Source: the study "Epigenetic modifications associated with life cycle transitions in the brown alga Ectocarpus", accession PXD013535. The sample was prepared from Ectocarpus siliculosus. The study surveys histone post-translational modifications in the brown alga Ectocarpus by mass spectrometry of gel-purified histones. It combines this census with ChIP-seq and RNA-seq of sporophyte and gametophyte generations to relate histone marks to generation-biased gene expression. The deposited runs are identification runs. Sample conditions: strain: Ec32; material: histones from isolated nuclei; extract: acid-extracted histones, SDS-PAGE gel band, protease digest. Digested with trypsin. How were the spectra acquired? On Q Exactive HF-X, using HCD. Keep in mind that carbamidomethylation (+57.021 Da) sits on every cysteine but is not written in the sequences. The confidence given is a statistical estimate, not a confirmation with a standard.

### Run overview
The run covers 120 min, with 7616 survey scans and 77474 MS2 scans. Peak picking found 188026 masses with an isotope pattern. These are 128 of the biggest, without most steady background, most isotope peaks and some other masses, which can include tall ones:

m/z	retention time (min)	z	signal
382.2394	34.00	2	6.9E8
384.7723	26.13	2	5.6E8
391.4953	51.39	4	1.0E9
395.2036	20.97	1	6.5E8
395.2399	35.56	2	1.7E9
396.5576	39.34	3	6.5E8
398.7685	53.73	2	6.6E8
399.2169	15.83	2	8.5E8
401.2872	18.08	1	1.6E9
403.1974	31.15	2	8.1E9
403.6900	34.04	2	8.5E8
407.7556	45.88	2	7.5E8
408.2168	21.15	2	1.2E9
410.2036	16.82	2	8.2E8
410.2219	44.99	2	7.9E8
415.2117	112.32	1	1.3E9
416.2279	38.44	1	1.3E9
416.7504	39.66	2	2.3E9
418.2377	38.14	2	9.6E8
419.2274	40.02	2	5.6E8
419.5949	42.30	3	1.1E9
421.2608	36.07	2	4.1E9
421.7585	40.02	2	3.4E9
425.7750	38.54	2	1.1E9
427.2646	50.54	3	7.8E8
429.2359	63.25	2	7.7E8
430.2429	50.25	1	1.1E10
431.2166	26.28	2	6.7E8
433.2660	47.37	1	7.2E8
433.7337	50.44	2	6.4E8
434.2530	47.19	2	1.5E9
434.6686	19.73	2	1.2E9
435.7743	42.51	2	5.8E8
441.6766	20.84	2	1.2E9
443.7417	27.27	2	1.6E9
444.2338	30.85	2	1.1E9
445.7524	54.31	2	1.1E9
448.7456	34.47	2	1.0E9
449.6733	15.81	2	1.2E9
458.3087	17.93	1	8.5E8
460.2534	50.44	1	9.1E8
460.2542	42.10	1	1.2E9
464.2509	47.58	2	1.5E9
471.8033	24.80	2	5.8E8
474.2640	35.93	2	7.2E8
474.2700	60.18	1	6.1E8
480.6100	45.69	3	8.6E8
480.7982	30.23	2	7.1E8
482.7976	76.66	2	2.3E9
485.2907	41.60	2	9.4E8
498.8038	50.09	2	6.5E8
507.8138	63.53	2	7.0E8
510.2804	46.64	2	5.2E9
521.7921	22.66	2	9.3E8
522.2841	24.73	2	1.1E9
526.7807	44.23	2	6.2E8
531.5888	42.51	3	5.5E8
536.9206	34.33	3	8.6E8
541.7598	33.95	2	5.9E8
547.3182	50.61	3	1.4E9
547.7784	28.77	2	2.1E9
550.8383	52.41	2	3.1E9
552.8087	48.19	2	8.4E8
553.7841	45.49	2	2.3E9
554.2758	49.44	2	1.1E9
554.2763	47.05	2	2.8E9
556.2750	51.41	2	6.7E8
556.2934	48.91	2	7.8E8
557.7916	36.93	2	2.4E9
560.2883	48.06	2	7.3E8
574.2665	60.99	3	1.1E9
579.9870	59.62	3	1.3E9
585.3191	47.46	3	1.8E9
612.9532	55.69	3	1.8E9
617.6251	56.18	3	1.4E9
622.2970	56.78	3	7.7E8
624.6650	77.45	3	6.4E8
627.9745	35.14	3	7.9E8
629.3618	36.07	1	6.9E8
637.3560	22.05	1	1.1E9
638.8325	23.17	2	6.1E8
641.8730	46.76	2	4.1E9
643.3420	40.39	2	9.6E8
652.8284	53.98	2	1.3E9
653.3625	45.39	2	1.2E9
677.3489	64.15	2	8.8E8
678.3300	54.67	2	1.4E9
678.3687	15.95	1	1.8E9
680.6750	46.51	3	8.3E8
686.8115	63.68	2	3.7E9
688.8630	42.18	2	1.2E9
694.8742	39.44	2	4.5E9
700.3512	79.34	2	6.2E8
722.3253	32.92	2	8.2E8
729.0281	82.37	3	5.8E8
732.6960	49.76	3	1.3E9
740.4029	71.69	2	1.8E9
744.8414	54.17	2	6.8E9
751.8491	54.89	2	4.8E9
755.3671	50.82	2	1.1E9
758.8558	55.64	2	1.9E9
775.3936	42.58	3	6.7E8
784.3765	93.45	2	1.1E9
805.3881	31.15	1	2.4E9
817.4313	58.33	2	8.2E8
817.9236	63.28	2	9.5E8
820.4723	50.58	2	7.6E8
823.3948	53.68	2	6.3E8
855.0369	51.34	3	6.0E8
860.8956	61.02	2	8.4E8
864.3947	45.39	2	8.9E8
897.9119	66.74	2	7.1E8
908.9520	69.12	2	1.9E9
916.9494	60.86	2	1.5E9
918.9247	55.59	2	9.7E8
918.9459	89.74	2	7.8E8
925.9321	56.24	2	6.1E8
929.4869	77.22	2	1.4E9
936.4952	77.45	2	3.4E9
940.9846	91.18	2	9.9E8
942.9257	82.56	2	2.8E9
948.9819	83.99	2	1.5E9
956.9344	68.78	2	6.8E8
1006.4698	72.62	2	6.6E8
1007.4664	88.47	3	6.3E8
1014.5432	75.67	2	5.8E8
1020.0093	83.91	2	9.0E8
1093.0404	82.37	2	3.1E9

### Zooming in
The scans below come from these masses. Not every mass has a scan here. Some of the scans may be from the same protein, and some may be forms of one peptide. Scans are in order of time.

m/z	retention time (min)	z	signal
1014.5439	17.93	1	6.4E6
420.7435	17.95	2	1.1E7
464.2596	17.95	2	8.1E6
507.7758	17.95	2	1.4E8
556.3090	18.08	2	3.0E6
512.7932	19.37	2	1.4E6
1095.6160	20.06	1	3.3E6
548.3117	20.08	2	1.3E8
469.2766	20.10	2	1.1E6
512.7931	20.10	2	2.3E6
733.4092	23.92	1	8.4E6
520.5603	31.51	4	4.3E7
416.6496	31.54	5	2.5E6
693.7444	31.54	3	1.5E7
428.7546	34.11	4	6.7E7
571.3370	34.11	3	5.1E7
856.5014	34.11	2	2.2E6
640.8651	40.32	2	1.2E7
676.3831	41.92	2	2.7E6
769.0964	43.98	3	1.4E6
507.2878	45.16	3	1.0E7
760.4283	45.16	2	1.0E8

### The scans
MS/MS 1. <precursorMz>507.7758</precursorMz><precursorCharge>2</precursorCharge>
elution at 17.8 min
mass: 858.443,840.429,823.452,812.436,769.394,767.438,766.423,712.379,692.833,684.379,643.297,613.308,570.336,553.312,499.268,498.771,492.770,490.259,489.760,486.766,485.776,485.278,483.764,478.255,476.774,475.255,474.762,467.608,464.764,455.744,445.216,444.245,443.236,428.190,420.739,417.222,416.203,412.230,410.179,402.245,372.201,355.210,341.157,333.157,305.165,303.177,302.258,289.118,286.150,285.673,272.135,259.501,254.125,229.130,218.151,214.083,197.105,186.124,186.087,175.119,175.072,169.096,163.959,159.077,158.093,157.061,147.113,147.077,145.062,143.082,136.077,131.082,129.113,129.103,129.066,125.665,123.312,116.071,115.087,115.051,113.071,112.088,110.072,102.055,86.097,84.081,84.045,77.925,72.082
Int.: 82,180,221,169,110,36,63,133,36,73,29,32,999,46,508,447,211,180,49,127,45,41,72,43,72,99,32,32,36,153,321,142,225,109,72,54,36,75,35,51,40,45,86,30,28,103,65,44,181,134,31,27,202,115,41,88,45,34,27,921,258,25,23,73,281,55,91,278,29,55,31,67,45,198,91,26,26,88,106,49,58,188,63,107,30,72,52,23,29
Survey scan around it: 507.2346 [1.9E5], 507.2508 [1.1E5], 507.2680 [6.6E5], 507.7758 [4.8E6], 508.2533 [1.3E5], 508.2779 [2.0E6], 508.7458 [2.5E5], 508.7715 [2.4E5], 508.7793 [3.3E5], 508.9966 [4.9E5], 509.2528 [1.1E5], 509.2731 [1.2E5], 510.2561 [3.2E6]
Marked peaks: y1+ +R at 175.119; y3+ +GA at 303.177; y4+ +V at 402.245; y6+ +PA at 570.336; y6++ at 285.673; y9++ +GGR at 420.739; b2+ +SS at 175.072; b4+ +GG at 289.118; b5+ +R at 445.216; b7+ +PA at 613.308; b8+ +V at 712.379; b9+ +G at 769.394; b10+ +A at 840.429; y1-NH3+ at 158.093; y2-NH3+ at 229.130; y3-NH3+ at 286.150; y6-NH3+ at 553.312; y7-NH3++ at 355.210; y8-NH3+ at 766.423; y9-NH3+ at 823.452; y9-NH3++ at 412.230; y10-NH3++ at 455.744; b2-H2O+ at 157.061; b3-H2O+ at 214.083; b5-NH3+ at 428.190; a2+ at 147.077; a5+ at 417.222; a8+ at 684.379; a10+ at 812.436; precursor-H2O++ at 498.771; precursor-NH3++ at 499.268; internal GG at 115.051; internal GA at 129.066; internal SG at 145.062; internal PA at 169.096; Imm-V at 72.082; Imm-R-NH3 at 112.088; Imm-R at 129.113
Candidate peptides:
- SSGGRPAVGAR (confidence 99%)
From: Uncharacterized protein (Esi_0042_0127, D7G0T4)

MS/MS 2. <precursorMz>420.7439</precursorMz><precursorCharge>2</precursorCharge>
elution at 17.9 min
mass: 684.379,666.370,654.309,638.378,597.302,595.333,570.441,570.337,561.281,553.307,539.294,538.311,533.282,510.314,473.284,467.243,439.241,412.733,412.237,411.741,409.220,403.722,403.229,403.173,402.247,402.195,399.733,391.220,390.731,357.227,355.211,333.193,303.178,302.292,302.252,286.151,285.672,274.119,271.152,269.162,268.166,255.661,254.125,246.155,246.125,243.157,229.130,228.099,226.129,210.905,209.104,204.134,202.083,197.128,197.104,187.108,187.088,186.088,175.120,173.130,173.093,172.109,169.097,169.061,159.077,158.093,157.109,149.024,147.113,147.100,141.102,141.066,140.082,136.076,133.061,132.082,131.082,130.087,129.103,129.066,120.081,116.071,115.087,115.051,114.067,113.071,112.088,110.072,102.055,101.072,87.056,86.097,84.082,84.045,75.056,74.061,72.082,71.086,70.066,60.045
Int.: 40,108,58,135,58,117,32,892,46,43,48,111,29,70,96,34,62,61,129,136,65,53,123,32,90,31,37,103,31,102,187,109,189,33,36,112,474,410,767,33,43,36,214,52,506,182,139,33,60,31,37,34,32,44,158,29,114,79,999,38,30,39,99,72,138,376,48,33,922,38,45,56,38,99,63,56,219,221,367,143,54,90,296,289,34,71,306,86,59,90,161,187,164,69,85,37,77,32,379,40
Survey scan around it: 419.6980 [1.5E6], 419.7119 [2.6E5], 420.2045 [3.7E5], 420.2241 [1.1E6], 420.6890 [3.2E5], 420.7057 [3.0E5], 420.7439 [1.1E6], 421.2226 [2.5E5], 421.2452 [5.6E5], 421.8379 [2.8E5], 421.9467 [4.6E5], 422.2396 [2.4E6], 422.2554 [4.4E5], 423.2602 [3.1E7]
Compared with scan 1, the neutral mass is about 174.06 Da lighter. The two peak together, so the shorter may have broken off the longer in the ion source. Shared peaks include scan 1's y1+, y3+, y4+, y6+ and y6++. Shifted by that mass: that scan's b4+ to 115.051 (b2+ here), b5+ to 271.152 (b3+ here), b7+ to 439.241 (b5+ here), b8+ to 538.311 (b6+ here), b9+ to 595.333 (b7+ here).
Marked peaks: y1+ +R at 175.120; y2+ +A at 246.155; y3+ +G at 303.178; y4+ +V at 402.247; y5+ +A at 473.284; y6+ +P at 570.337; y6++ at 285.672; b2+ +GG at 115.051; b3+ +R at 271.152; b5+ +PA at 439.241; b6+ +V at 538.311; b7+ +G at 595.333; b8+ +A at 666.370; y1-H2O+ at 157.109; y1-NH3+ at 158.093; y2-NH3+ at 229.130; y3-NH3+ at 286.151; y6-NH3+ at 553.307; y7-NH3++ at 355.211; b3-NH3+ at 254.125; a2+ at 87.056; a3+ at 243.157; a6+ at 510.314; a8+ at 638.378; precursor-H2O++ at 411.741; internal GA-CO at 101.072; internal GA at 129.066; internal PA-CO at 141.102; internal PA at 169.097; internal PAV at 268.166; Imm-P at 70.066; Imm-V at 72.082; Imm-R-NH3 at 112.088
Candidate peptides:
- GGRPAVGAR (confidence 99%)
From: Uncharacterized protein (Esi_0042_0127, D7G0T4)

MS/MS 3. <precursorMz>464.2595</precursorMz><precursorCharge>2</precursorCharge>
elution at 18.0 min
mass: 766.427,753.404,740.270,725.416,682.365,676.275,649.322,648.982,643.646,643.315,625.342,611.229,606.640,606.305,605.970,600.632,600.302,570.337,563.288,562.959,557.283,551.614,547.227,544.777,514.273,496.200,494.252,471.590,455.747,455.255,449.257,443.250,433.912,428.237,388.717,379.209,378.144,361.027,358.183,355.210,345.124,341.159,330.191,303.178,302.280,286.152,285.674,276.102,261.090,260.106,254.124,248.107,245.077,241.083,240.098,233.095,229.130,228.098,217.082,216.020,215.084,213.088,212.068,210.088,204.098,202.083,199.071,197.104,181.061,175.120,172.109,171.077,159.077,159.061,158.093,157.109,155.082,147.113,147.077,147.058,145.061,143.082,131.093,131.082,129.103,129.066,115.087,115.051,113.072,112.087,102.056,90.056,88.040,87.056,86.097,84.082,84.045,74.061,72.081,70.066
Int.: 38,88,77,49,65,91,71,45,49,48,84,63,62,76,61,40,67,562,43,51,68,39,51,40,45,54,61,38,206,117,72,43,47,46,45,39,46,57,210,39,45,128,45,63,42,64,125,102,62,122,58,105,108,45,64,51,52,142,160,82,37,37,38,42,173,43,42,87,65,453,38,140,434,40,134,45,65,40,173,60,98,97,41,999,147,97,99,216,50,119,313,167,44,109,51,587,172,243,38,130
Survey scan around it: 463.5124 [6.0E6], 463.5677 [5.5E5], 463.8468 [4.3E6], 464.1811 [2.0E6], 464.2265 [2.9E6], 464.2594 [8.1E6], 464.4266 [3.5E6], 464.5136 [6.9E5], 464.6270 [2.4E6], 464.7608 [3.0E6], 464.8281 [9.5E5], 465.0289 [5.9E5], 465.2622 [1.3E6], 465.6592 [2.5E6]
Against scan 2, this peptide measures about 87.03 Da heavier. The two peak together, so the shorter may have broken off the longer in the ion source. Shared peaks include scan 2's y1+, y3+, y6+ and y6++. Moved by the same mass: that scan's b2+ to 202.083 (b3+ here), b3+ to 358.183 (b4+ here), b6+ to 625.342 (b7+ here), b7+ to 682.365 (b8+ here), b8+ to 753.404 (b9+ here).
Marked peaks: y1+ +R at 175.120; y3+ +GA at 303.178; y6+ +PAV at 570.337; y6++ at 285.674; b2+ +SG at 145.061; b3+ +G at 202.083; b4+ +R at 358.183; b7+ +PAV at 625.342; b8+ +G at 682.365; b9+ +A at 753.404; y1-H2O+ at 157.109; y1-NH3+ at 158.093; y2-NH3+ at 229.130; y3-NH3+ at 286.152; y7-NH3++ at 355.210; y8-NH3+ at 766.427; b4-NH3+ at 341.159; a4+ at 330.191; precursor-H2O++ at 455.255; precursor-NH3++ at 455.747; Imm-P at 70.066; Imm-V at 72.081; Imm-R-NH3 at 112.087
Candidate peptides:
- SGGRPAVGAR (confidence 98%)
From: Uncharacterized protein (Esi_0042_0127, D7G0T4)

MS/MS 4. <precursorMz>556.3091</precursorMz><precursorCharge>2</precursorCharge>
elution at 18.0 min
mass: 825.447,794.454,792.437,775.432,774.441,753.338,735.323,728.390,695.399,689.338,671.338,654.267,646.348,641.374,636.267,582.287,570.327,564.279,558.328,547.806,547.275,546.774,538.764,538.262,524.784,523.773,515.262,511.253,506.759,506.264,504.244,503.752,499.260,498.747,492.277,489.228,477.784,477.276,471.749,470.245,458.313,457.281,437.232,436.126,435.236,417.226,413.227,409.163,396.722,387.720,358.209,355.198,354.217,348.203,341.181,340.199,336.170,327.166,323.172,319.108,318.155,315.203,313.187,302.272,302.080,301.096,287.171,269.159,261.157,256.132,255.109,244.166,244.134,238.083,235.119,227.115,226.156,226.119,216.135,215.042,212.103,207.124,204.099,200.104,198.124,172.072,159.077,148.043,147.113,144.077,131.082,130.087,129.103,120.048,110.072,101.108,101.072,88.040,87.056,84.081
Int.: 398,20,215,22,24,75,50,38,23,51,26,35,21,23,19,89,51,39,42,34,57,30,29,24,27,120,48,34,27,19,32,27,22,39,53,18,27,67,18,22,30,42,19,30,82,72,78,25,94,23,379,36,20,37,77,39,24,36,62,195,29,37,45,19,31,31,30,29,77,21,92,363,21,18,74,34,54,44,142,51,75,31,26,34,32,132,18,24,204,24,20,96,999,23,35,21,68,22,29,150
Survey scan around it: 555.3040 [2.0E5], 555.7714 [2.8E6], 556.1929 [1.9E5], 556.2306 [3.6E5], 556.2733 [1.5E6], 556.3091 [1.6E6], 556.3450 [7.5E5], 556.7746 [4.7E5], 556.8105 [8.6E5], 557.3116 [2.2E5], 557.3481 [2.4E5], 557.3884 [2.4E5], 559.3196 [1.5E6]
Marked peaks: y1+ +K at 147.113; y2+ +P at 244.166; y3+ +A at 315.203; y5+ +AA at 457.281; y6+ +P[Oxidation] at 570.327; y8+ +SA at 728.390; y9+ +P at 825.447; y9++ at 413.227; y10++ +K at 477.276; b2+ +AS at 159.077; b3+ +K at 287.171; y1-H2O+ at 129.103; y1-NH3+ at 130.087; y2-H2O+ at 226.156; b3-H2O+ at 269.159; a2+ at 131.082; internal PSA at 256.132; internal SKP at 313.187; internal AP[Oxidation]AA at 327.166; internal PSAP[Oxidation]AA at 511.253; Imm-K-NH3 at 84.081; Imm-K at 101.108
Candidate peptides:
- ASKPSAP[Oxidation]AAAPK (confidence 75%)
- other (confidence 25%)
From: Uncharacterized protein (Esi_0042_0127, D7G0T4), if the peptide is right

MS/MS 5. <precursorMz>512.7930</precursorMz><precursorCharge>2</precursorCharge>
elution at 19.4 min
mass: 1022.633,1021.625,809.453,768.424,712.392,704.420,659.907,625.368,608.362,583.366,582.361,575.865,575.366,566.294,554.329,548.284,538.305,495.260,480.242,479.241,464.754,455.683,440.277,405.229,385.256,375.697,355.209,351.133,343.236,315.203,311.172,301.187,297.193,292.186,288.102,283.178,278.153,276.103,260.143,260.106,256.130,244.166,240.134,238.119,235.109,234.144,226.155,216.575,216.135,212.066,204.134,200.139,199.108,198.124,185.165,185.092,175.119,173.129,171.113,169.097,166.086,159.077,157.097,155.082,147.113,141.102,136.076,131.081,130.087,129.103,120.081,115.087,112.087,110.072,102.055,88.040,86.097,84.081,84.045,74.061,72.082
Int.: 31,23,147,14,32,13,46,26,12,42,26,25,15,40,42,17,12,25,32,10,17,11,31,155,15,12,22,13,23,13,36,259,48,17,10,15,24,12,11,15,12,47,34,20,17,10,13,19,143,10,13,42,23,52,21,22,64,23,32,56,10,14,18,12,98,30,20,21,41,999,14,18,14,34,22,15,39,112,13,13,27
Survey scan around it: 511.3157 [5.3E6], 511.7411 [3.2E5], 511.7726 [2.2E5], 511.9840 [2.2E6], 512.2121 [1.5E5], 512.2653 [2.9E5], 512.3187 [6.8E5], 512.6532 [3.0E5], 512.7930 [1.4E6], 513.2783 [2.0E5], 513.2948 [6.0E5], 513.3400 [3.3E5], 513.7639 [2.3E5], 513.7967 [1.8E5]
Marked peaks: y1+ +K at 147.113; y2+ +P at 244.166; y3+ +A at 315.203; y6+ +PAA at 554.329; y7+ +A at 625.368; y9+ +PS at 809.453; y9++ at 405.229; b2+ +SK at 216.135; y1-H2O+ at 129.103; y1-NH3+ at 130.087; y2-H2O+ at 226.155; y3-H2O+ at 297.193; b2-H2O+ at 198.124; b2-NH3+ at 199.108; b7-H2O++ at 311.172; internal PSA-H2O at 238.119; internal APA at 240.134; internal PSA at 256.130; internal PSAPAA at 495.260; Imm-K-NH3 at 84.081
Candidate peptides:
- SKPSAPAAAPK (confidence 99%)
From: Uncharacterized protein (Esi_0042_0127, D7G0T4)

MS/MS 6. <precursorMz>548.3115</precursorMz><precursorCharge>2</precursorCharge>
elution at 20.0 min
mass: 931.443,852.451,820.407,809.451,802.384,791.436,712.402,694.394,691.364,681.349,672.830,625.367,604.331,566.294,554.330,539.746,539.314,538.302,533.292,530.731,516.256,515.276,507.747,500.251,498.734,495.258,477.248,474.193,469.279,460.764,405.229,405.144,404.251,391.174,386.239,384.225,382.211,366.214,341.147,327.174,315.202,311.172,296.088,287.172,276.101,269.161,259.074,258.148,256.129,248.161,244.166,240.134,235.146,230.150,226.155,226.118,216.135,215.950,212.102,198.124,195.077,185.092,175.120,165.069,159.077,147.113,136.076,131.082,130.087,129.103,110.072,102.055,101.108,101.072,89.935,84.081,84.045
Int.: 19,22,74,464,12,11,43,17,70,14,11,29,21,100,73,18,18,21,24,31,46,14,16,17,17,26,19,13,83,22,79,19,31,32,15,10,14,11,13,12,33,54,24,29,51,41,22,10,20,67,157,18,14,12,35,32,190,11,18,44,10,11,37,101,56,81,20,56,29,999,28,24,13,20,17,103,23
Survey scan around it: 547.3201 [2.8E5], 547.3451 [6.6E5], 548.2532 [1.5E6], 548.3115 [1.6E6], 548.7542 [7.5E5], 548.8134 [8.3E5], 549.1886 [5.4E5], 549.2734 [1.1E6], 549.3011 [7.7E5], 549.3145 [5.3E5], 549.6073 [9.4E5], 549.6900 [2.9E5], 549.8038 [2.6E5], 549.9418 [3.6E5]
Against scan 5, this peptide measures about 71.04 Da heavier. The peaks in common include scan 5's y1+, y2+, y3+, y6+, y7+, y9+ and y9++. Moved by the same mass: that scan's b2+ to 287.172 (b3+ here).
Marked peaks: y1+ +K at 147.113; y2+ +P at 244.166; y3+ +A at 315.202; y4+ +A at 386.239; y6+ +PA at 554.330; y7+ +A at 625.367; y8+ +S at 712.402; y9+ +P at 809.451; y9++ at 405.229; y10++ +K at 469.279; b2+ +AS at 159.077; b3+ +K at 287.172; b4+ +P at 384.225; b10+ at 852.451; y1-H2O+ at 129.103; y1-NH3+ at 130.087; y2-H2O+ at 226.155; y8-H2O+ at 694.394; y9-H2O+ at 791.436; y10-NH3++ at 460.764; b3-H2O+ at 269.161; b4-H2O+ at 366.214; b7-H2O++ at 311.172; b9-H2O++ at 382.211; a2+ at 131.082; precursor-H2O++ at 539.314; internal APA at 240.134; internal PSA at 256.129; internal PSAPAA at 495.258; Imm-K-NH3 at 84.081; Imm-K at 101.108
Candidate peptides:
- ASKPSAPAAAPK (confidence 99%)
From: Uncharacterized protein (Esi_0042_0127, D7G0T4)

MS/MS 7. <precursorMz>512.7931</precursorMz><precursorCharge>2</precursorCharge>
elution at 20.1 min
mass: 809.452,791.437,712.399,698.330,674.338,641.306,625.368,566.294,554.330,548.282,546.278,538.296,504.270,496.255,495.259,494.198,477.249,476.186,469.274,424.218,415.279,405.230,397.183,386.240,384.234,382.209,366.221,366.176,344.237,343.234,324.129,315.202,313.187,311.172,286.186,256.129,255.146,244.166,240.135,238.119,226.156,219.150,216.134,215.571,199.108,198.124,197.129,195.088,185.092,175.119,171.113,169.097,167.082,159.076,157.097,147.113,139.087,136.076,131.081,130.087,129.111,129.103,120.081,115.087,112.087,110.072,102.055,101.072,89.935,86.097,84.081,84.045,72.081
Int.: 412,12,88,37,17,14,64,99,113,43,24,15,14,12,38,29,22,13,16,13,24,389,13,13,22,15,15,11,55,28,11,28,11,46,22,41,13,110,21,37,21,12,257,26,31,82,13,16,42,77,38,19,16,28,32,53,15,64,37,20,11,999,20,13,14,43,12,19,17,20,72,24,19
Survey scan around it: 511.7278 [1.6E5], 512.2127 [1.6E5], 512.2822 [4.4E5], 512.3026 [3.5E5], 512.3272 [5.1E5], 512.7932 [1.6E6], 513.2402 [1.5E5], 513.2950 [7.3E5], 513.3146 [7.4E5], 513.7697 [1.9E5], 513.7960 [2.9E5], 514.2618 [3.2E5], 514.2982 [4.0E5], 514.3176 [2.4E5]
Same precursor as scan 5. Shared peaks include scan 5's b2+, y1+, y2+, y3+, y6+, y7+, y9+ and y9++.
Marked peaks: y1+ +K at 147.113; y2+ +P at 244.166; y3+ +A at 315.202; y4+ +A at 386.240; y6+ +PA at 554.330; y7+ +A at 625.368; y8+ +S at 712.399; y9+ +P at 809.452; y9++ at 405.230; y10++ +K at 469.274; b2+ +SK at 216.134; b3+ +P at 313.187; y1-H2O+ at 129.103; y1-NH3+ at 130.087; y2-H2O+ at 226.156; y9-H2O+ at 791.437; b2-H2O+ at 198.124; b2-NH3+ at 199.108; b4-H2O+ at 382.209; b7-H2O++ at 311.172; internal SA-CO at 131.081; internal PS-CO at 157.097; internal SA at 159.076; internal PS-H2O at 167.082; internal AP at 169.097; internal PS at 185.092; internal PSA-H2O at 238.119; internal APA at 240.135; internal PSA at 256.129; internal PSAPA at 424.218; internal PSAPAA at 495.259; Imm-K-NH3 at 84.081
Candidate peptides:
- SKPSAPAAAPK (confidence 99%)
From: Uncharacterized protein (Esi_0042_0127, D7G0T4)

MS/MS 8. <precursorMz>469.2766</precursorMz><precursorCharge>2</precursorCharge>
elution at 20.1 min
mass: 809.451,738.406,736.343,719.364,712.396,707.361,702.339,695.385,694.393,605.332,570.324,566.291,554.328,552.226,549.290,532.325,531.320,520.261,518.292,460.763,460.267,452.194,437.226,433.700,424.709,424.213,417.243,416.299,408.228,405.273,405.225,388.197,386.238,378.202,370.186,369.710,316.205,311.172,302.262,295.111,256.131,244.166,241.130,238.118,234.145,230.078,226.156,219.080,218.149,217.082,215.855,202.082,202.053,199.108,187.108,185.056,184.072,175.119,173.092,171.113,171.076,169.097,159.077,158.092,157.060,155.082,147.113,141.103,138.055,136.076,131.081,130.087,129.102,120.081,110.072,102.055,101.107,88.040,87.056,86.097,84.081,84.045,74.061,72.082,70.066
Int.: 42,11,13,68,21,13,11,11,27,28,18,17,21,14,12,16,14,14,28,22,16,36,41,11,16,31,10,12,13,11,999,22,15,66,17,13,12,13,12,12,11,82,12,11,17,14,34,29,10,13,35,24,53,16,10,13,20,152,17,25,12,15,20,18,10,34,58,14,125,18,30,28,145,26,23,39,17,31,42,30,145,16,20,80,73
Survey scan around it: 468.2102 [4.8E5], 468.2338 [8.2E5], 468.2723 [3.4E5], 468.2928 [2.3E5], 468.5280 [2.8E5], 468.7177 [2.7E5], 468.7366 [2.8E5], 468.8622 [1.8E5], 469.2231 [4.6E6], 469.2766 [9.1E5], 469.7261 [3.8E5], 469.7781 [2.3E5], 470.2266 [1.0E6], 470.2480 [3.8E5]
Against scan 5, this peptide measures about 87.03 Da lighter. Shared peaks include scan 5's y1+, y2+, y6+, y9+ and y9++.
Marked peaks: y1+ +K at 147.113; y2+ +P at 244.166; y4+ +AA at 386.238; y6+ +PA at 554.328; y8+ +SA at 712.396; y9+ +P at 809.451; y9++ at 405.225; b2+ +KP at 226.156; b8+ at 694.393; y1-H2O+ at 129.102; y1-NH3+ at 130.087; y8-NH3+ at 695.385; b7-H2O+ at 605.332; a1+ at 101.107; precursor-H2O++ at 460.267; precursor-NH3++ at 460.763; internal SA-CO at 131.081; internal AP-CO at 141.103; internal SA at 159.077; internal AP at 169.097; internal PSA-H2O at 238.118; internal PSA at 256.131; internal APAA at 311.172; Imm-P at 70.066; Imm-K-NH3 at 84.081
Candidate peptides:
- KPSAPAAAPK (confidence 95%)
From: Uncharacterized protein (Esi_0042_0127, D7G0T4)

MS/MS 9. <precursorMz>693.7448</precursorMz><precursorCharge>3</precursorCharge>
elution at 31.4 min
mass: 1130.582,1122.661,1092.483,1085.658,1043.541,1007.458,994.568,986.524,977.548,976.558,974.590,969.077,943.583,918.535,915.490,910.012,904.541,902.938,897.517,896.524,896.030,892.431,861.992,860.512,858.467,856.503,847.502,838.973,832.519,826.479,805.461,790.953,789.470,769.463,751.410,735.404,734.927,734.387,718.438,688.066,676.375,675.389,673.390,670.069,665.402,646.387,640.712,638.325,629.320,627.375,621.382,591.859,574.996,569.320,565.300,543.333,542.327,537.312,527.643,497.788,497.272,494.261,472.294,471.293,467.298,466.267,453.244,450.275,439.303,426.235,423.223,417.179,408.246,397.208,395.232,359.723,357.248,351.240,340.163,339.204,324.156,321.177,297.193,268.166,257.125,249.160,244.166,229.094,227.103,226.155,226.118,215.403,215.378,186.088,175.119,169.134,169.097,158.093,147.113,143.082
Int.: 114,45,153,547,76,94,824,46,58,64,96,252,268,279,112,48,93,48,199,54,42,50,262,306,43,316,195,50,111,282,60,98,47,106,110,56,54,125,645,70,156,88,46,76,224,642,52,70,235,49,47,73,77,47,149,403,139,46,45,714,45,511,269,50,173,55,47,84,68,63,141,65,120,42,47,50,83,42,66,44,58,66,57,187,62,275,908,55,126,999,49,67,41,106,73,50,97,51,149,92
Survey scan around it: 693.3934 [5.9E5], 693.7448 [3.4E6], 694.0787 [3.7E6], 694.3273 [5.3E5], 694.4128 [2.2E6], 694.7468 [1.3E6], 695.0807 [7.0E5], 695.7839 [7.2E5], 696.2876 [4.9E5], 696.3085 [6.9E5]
Marked peaks: y1+ +K at 147.113; y2+ +P at 244.166; y3+ +L at 357.248; y4+ +N at 471.293; y5+ +A at 542.327; y7+ +NI at 769.463; y8+ +G at 826.479; y9+ +A at 897.517; y10+ +P at 994.568; y10++ at 497.788; y11+ +K at 1122.661; y17++ at 856.503; y19++ +PK at 969.077; y19+++ at 646.387; y20+++ +A at 670.069; b2+ +AA at 143.082; b6+ at 621.382; b7+ +P at 718.438; b7++ at 359.723; b8+ +A at 789.470; b9+ +A at 860.512; b11+ +PK at 1085.658; b11++ at 543.333; b12++ +P at 591.859; b13++ +A at 627.375; b18++ at 861.992; b19++ +L at 918.535; y2-H2O+ at 226.155; y10-NH3+ at 977.548; b19-NH3++ at 910.012; a9+ at 832.519; precursor-NH3+++ at 688.066; internal AN-CO at 158.093; internal AP at 169.097; internal AN at 186.088; internal PAG at 226.118; internal APK at 297.193; internal PAGN at 340.163; internal PAGNI at 453.244
Candidate peptides:
- AAPKPRPAAPKPAGNIANLPK (confidence 99%)
From: Uncharacterized protein (Esi_0042_0127, D7G0T4)

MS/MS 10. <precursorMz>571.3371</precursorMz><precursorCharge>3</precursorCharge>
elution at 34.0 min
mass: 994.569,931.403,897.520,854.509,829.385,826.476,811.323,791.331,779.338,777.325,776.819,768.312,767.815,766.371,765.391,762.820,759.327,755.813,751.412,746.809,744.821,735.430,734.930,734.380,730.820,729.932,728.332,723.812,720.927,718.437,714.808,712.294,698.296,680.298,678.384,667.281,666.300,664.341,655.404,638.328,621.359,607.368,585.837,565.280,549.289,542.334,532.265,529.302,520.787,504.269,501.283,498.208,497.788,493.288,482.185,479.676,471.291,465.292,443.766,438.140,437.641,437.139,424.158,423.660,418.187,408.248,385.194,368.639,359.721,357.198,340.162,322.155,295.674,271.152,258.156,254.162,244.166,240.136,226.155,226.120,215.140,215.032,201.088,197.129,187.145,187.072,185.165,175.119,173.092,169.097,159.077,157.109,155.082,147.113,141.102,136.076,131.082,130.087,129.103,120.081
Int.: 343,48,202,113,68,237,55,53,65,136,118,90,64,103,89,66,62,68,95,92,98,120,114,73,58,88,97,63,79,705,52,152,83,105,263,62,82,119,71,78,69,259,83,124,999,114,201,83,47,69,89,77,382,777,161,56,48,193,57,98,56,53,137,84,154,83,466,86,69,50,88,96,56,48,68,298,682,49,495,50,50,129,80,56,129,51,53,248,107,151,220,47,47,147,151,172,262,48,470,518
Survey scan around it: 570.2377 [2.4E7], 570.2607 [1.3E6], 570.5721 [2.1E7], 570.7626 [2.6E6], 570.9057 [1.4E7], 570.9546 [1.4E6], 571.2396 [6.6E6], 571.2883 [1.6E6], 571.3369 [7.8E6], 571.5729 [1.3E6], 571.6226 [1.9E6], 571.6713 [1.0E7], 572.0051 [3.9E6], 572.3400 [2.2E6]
Against scan 9, the neutral mass is about 367.22 Da lighter. The peaks in common include scan 9's y1+, y2+, y4+, y5+, y8+, y9+, y10+ and y10++. Shifted by that mass, divided by the ion's charge: scan 9's b6+ to 254.162 (b2+ here), b9+ to 493.288 (b5+ here), b11+ to 718.437 (b7+ here), b11++ to 359.721 (b7++ here), b12++ to 408.248 (b8++ here).
Marked peaks: y1+ +K at 147.113; y2+ +P at 244.166; y4+ +NL at 471.291; y5+ +A at 542.334; y8+ +GNI at 826.476; y9+ +A at 897.520; y10+ +P at 994.569; y10++ at 497.788; y15++ at 729.932; b2+ +PR at 254.162; b5+ +PAA at 493.288; b6++ +P at 295.674; b7+ +K at 718.437; b7++ at 359.721; b8++ +P at 408.248; b9++ +A at 443.766; b11++ +GN at 529.302; b12++ +I at 585.837; b13++ +A at 621.359; b14++ +N at 678.384; b15++ +L at 734.930; y1-H2O+ at 129.103; y1-NH3+ at 130.087; y2-H2O+ at 226.155; b11-NH3++ at 520.787; a5+ at 465.292; internal PAG at 226.120; internal PAA at 240.136; internal PAGN at 340.162; b15++ iso1 at 735.430
Candidate peptides:
- PRPAAPKPAGNIANLPK (confidence 99%)
From: Uncharacterized protein (Esi_0042_0127, D7G0T4)

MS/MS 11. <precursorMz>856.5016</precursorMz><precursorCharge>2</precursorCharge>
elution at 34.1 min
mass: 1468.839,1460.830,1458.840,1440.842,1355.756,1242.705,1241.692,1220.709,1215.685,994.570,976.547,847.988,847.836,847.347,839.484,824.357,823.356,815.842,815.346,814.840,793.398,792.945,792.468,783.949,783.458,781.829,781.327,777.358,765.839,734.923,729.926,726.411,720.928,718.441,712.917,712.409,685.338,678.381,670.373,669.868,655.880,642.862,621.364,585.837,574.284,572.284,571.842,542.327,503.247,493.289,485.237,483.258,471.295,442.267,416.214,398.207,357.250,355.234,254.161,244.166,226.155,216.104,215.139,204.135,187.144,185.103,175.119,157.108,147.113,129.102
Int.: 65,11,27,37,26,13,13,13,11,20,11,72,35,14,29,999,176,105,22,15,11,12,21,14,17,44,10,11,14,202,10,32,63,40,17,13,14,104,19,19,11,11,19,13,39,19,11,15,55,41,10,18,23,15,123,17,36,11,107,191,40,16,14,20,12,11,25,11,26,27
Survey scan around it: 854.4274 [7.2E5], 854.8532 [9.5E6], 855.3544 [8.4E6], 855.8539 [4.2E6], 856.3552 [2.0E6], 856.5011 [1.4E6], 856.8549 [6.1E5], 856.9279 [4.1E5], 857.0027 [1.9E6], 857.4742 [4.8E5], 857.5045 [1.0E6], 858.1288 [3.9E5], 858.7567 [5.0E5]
Same neutral mass as scan 10, at another charge and at about the same time. The peaks in common include that scan's b14++, b15++, y1+, y2+, y4+, y5+, y10+ and y15++.
Marked peaks: y1+ +K at 147.113; y2+ +P at 244.166; y3+ +L at 357.250; y4+ +N at 471.295; y5+ +A at 542.327; y10+ at 994.570; y15+ at 1458.840; y15++ at 729.926; b2+ +PR at 254.161; b5+ +PAA at 493.289; b7+ +PK at 718.441; b12++ at 585.837; b13++ +A at 621.364; b14+ +N at 1355.756; b14++ at 678.381; b15+ +L at 1468.839; b15++ at 734.923; y1-H2O+ at 129.102; y2-H2O+ at 226.155; b14-NH3++ at 669.868; b15-NH3++ at 726.411; a15+ at 1440.842; precursor-NH3++ at 847.988; b14-NH3++ iso1 at 670.373
Candidate peptides:
- PRPAAPKPAGNIANLPK (confidence 99%)
From: Uncharacterized protein (Esi_0042_0127, D7G0T4)

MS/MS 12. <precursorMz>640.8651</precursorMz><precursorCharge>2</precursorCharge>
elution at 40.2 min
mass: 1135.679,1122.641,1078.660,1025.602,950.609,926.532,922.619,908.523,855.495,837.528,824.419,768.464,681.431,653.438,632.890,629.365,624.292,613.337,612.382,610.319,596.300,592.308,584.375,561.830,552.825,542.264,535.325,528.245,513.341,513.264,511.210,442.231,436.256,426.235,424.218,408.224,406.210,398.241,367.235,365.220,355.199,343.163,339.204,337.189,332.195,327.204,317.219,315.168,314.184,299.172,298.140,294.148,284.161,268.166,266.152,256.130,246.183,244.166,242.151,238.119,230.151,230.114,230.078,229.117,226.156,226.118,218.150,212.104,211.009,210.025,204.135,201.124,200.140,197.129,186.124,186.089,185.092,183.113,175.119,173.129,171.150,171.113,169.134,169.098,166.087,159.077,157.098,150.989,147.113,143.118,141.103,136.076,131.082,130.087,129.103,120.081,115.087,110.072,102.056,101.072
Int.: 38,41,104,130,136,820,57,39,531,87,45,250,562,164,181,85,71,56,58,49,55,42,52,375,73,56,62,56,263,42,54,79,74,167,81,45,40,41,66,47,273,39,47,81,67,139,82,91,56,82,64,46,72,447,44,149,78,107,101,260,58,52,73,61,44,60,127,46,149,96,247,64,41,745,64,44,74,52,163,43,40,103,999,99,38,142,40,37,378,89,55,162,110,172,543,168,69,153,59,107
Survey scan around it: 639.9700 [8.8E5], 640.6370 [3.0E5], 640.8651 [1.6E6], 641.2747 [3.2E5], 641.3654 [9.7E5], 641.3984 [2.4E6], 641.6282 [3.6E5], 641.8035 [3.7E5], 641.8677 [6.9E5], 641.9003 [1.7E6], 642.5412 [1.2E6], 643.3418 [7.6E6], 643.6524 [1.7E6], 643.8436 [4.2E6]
Marked peaks: y1+ +K at 147.113; y2+ +V at 246.183; y3+ +A at 317.219; y5+ +PV at 513.341; y6+ +A at 584.375; y7+ +P at 681.431; y8+ +S at 768.464; y9+ +S at 855.495; y10+ +A at 926.532; y11+ +V at 1025.602; y12++ +P at 561.830; b2+ +AS at 159.077; b3+ +P at 256.130; b4+ +V at 355.199; b5+ +A at 426.235; b6+ +S at 513.264; y1-H2O+ at 129.103; y1-NH3+ at 130.087; y10-H2O+ at 908.523; y12-H2O++ at 552.825; b3-H2O+ at 238.119; b4-H2O+ at 337.189; b5-H2O+ at 408.224; a2+ at 131.082; a4+ at 327.204; a5+ at 398.241; internal PAP at 266.152; internal PVA at 268.166; internal SPV at 284.161; internal APVA at 339.204; internal ASSP at 343.163; internal PAPV at 365.220; internal PVAV at 367.235; internal PAPVA at 436.256; internal PVASS at 442.231; internal PAPVAV at 535.325
Candidate peptides:
- ASPVASSPAPVAVK (confidence 99%)
From: Uncharacterized protein (Esi_0042_0127, D7G0T4)

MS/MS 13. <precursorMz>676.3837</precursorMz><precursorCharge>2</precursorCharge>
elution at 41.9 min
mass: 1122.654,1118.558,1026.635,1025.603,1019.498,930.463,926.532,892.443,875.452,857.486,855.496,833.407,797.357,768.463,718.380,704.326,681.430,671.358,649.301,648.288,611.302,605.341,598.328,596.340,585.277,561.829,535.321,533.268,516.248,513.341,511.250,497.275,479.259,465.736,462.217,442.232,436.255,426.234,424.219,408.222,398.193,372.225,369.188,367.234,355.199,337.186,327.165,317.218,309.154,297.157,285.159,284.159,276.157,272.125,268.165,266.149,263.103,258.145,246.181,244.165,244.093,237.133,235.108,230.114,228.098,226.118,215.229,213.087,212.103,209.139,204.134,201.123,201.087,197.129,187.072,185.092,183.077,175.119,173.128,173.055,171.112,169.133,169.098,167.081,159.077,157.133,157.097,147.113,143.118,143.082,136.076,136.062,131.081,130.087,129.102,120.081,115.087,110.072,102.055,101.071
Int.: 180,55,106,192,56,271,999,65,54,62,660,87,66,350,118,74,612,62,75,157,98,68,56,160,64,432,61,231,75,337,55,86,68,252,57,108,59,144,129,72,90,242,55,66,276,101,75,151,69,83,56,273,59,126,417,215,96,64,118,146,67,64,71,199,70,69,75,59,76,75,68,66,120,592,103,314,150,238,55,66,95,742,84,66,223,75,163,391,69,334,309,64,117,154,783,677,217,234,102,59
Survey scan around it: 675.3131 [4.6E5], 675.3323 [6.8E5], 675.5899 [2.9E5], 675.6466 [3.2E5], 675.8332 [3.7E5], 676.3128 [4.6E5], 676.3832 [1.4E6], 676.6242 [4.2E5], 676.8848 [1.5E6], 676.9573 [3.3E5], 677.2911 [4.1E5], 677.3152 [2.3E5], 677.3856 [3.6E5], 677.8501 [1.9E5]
Compared with scan 12, this peptide measures about 71.04 Da heavier. Recurring here: that scan's y3+, y5+, y7+, y8+, y9+, y10+, y11+ and y12++. Shifted by that mass: that scan's b2+ to 230.114 (b3+ here), b3+ to 327.165 (b4+ here), b4+ to 426.234 (b5+ here), b5+ to 497.275 (b6+ here).
Marked peaks: y1+ +K at 147.113; y2+ +V at 246.181; y3+ +A at 317.218; y5+ +PV at 513.341; y7+ +PA at 681.430; y8+ +S at 768.463; y9+ +S at 855.496; y10+ +A at 926.532; y11+ +V at 1025.603; y12+ +P at 1122.654; y12++ at 561.829; y13++ +S at 605.341; b2+ +AA at 143.082; b3+ +S at 230.114; b4+ +P at 327.165; b5+ +V at 426.234; b6+ +A at 497.275; y1-H2O+ at 129.102; y1-NH3+ at 130.087; y13-H2O++ at 596.340; b3-H2O+ at 212.103; b4-H2O+ at 309.154; b5-H2O+ at 408.222; b6-H2O+ at 479.259; a2+ at 115.087; internal VAS at 258.145; internal PAP at 266.149; internal PVA at 268.165; internal SSP at 272.125; internal SPV at 284.159; internal ASPV at 355.199; internal PVAV at 367.234; internal PAPVA at 436.255; internal PVASS at 442.232; internal PAPVAV at 535.321
Candidate peptides:
- AASPVASSPAPVAVK (confidence 99%)
From: Uncharacterized protein (Esi_0042_0127, D7G0T4)

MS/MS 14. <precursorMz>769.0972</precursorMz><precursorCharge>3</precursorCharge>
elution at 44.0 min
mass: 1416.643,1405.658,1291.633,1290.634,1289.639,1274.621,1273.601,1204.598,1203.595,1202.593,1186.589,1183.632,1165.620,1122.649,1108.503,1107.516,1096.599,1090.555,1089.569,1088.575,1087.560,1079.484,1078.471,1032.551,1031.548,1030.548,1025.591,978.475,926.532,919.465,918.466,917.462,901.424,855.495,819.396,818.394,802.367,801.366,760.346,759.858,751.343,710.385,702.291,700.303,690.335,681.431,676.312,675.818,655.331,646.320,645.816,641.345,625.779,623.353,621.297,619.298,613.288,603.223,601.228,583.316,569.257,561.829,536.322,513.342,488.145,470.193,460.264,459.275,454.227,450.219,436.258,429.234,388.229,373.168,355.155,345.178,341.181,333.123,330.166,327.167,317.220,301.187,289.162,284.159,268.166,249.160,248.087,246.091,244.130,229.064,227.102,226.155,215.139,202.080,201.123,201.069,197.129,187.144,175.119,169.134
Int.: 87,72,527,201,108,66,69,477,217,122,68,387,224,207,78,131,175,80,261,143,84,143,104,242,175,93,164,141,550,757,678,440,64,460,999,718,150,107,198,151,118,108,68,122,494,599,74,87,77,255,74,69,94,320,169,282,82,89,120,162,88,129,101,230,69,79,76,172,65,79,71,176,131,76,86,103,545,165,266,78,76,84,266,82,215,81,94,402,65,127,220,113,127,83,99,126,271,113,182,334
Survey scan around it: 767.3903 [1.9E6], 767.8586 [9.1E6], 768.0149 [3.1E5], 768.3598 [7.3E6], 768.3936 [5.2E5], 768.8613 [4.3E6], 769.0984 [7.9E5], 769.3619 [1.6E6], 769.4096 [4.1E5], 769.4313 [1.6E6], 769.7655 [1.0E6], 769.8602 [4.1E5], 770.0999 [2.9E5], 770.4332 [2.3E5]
Against scan 13, the neutral mass is about 953.52 Da heavier. The peaks in common include scan 13's y3+, y5+, y7+, y9+, y10+, y11+, y12+ and y12++. Shifted by that mass: scan 13's b2+ to 1096.599 (b12+ here), b3+ to 1183.632 (b13+ here).
Marked peaks: y3+ +AVK at 317.220; y5+ +PV at 513.342; y7+ +PA at 681.431; y9+ +SS at 855.495; y10+ +A at 926.532; y11+ +V at 1025.591; y12+ +P at 1122.649; y12++ at 561.829; b2+ +IT at 215.139; b12+ at 1096.599; b13+ +S at 1183.632; b23++ at 1030.548; b2-H2O+ at 197.129; b3-H2O+ at 284.159; b13-H2O+ at 1165.620; b13-H2O++ at 583.316; a2+ at 187.144; internal PVA at 268.166; internal AASP at 327.167; internal VASS at 345.178; internal PAPVA at 436.258; internal PKPAAA at 536.322
Candidate peptides:
- ITSTASPKPAAASPVASSPAPVAVK (confidence 90%)
From: Uncharacterized protein (Esi_0042_0127, D7G0T4)

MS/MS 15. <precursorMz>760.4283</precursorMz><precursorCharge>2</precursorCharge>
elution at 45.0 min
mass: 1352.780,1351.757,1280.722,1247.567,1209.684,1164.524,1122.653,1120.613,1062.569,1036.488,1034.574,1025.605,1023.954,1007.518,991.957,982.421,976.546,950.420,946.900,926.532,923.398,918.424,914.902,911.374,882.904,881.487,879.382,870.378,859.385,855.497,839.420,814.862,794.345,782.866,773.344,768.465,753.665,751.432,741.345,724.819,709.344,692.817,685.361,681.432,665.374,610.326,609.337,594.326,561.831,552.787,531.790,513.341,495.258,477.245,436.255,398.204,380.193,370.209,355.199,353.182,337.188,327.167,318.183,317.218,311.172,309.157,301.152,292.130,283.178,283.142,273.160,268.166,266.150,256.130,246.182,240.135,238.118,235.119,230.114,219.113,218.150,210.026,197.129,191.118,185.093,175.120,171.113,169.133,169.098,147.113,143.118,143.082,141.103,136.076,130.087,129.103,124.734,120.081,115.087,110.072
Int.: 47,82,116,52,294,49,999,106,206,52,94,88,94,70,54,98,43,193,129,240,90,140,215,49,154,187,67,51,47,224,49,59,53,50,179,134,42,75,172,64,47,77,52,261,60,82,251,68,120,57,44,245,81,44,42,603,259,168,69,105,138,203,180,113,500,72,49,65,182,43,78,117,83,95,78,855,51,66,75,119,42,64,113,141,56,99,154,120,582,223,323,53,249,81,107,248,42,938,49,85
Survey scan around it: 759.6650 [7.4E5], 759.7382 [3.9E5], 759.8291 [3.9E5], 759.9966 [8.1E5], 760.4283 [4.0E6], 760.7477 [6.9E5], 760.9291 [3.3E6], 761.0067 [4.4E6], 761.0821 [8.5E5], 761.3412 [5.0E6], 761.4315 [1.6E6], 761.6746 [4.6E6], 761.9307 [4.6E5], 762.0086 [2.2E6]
Against scan 13, this peptide measures about 168.09 Da heavier. Recurring here: scan 13's y5+, y7+, y8+, y9+, y10+, y11+, y12+ and y12++. Moved by the same mass: scan 13's b2+ to 311.172 (b4+ here), b3+ to 398.204 (b5+ here), b4+ to 495.258 (b6+ here), b5+ to 594.326 (b7+ here).
Marked peaks: y1+ +K at 147.113; y2+ +V at 246.182; y3+ +A at 317.218; y5+ +PV at 513.341; y7+ +PA at 681.432; y8+ +S at 768.465; y9+ +S at 855.497; y10+ +A at 926.532; y11+ +V at 1025.605; y12+ +P at 1122.653; y12++ at 561.831; y13+ +S at 1209.684; y14+ +A at 1280.722; y15+ +A at 1351.757; b2+ +PA at 169.098; b3+ +A at 240.135; b4+ +A at 311.172; b5+ +S at 398.204; b6+ +P at 495.258; b7+ +V at 594.326; b10+ +ASS at 839.420; b12+ +PA at 1007.518; y1-H2O+ at 129.103; y1-NH3+ at 130.087; b5-H2O+ at 380.193; b6-H2O+ at 477.245; a2+ at 141.103; a4+ at 283.178; a5+ at 370.209; internal AA-CO at 115.087; internal AA at 143.082; internal VA-CO at 143.118; internal PV-CO at 169.133; internal VA at 171.113; internal SP at 185.093; internal PV at 197.129; internal AAS at 230.114; internal ASP-H2O at 238.118; internal ASP at 256.130; internal PAP at 266.150; internal PVA at 268.166; internal AAAS at 301.152; internal AASP at 327.167; internal SPAP at 353.182; internal ASPV at 355.199; internal PAPVA at 436.255
Candidate peptides:
- PAAASPVASSPAPVAVK (confidence 99%)
From: Uncharacterized protein (Esi_0042_0127, D7G0T4)

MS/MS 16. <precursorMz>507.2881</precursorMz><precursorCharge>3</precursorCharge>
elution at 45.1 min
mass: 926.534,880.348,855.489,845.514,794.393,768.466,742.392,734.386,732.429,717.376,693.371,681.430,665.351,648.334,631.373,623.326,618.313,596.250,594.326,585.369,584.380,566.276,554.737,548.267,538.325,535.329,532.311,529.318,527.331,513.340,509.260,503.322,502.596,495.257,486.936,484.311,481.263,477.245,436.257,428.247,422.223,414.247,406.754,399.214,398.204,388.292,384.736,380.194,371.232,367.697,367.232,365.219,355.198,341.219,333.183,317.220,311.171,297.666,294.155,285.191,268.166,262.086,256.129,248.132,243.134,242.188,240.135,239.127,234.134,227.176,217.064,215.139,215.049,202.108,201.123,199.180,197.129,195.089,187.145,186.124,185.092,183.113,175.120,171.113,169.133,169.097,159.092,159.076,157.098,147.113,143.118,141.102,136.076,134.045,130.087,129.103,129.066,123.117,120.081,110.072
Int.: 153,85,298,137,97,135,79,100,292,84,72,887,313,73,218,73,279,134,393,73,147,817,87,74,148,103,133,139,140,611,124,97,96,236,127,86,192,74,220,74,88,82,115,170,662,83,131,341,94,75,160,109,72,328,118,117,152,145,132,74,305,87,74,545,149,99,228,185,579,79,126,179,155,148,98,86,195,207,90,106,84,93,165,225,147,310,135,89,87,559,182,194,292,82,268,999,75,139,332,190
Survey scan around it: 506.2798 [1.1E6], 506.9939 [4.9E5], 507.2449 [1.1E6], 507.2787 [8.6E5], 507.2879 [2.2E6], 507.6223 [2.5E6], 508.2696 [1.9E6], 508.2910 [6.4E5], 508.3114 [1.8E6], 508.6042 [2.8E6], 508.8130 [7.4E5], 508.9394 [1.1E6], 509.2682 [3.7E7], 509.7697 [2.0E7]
Same neutral mass as scan 15, at another charge and at about the same time. Recurring here: that scan's b7+, y1+, y3+, y5+, y7+, y8+, y9+ and y10+.
Marked peaks: y1+ +K at 147.113; y3+ +AV at 317.220; y5+ +PV at 513.340; y6+ +A at 584.380; y7+ +P at 681.430; y7++ at 341.219; y8+ +S at 768.466; y8++ at 384.736; y9+ +S at 855.489; y9++ at 428.247; y10+ +A at 926.534; b2+ +PA at 169.097; b3+ +A at 240.135; b4+ +A at 311.171; b5+ +S at 398.204; b6+ +P at 495.257; b7+ +V at 594.326; y1-H2O+ at 129.103; y1-NH3+ at 130.087; b5-H2O+ at 380.194; b6-H2O+ at 477.245; b9-H2O+ at 734.386; a2+ at 141.102; internal ASP at 256.129; internal PVA at 268.166; internal ASPV at 355.198; internal PAPV at 365.219; internal PVAV at 367.232; internal PAPVA at 436.257
Candidate peptides:
- PAAASPVASSPAPVAVK (confidence 99%)
From: Uncharacterized protein (Esi_0042_0127, D7G0T4)

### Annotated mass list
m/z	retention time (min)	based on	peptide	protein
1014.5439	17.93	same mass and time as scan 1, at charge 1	SSGGRPAVGAR	Uncharacterized protein (D7G0T4)
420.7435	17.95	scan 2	GGRPAVGAR	Uncharacterized protein (D7G0T4)
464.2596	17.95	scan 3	SGGRPAVGAR	Uncharacterized protein (D7G0T4)
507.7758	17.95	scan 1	SSGGRPAVGAR	Uncharacterized protein (D7G0T4)
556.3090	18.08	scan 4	ASKPSAP[Oxidation]AAAPK (uncertain)	Uncharacterized protein (D7G0T4), if the peptide is right
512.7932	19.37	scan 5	SKPSAPAAAPK	Uncharacterized protein (D7G0T4)
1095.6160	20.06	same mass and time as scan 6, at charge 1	ASKPSAPAAAPK	Uncharacterized protein (D7G0T4)
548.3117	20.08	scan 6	ASKPSAPAAAPK	Uncharacterized protein (D7G0T4)
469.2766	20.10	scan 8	KPSAPAAAPK	Uncharacterized protein (D7G0T4)
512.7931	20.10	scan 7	SKPSAPAAAPK	Uncharacterized protein (D7G0T4)
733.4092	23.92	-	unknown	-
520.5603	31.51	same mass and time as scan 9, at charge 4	AAPKPRPAAPKPAGNIANLPK	Uncharacterized protein (D7G0T4)
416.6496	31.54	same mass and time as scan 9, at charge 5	AAPKPRPAAPKPAGNIANLPK	Uncharacterized protein (D7G0T4)
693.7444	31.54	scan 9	AAPKPRPAAPKPAGNIANLPK	Uncharacterized protein (D7G0T4)
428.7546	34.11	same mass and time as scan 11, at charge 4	PRPAAPKPAGNIANLPK	Uncharacterized protein (D7G0T4)
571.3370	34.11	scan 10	PRPAAPKPAGNIANLPK	Uncharacterized protein (D7G0T4)
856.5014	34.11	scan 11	PRPAAPKPAGNIANLPK	Uncharacterized protein (D7G0T4)
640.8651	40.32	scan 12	ASPVASSPAPVAVK	Uncharacterized protein (D7G0T4)
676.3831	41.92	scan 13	AASPVASSPAPVAVK	Uncharacterized protein (D7G0T4)
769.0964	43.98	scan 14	ITSTASPKPAAASPVASSPAPVAVK	Uncharacterized protein (D7G0T4)
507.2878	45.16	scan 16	PAAASPVASSPAPVAVK	Uncharacterized protein (D7G0T4)
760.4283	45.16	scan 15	PAAASPVASSPAPVAVK	Uncharacterized protein (D7G0T4)

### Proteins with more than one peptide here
- Scans 1, 2, 3, 5, 6, 7, 8, 9, 10, 11, 12, 13, 14, 15 and 16: 12 peptides of Uncharacterized protein (Esi_0042_0127, D7G0T4). These scans cover residues 198-245 and 264-284 of its 286 residues. Scan 4 may belong here too.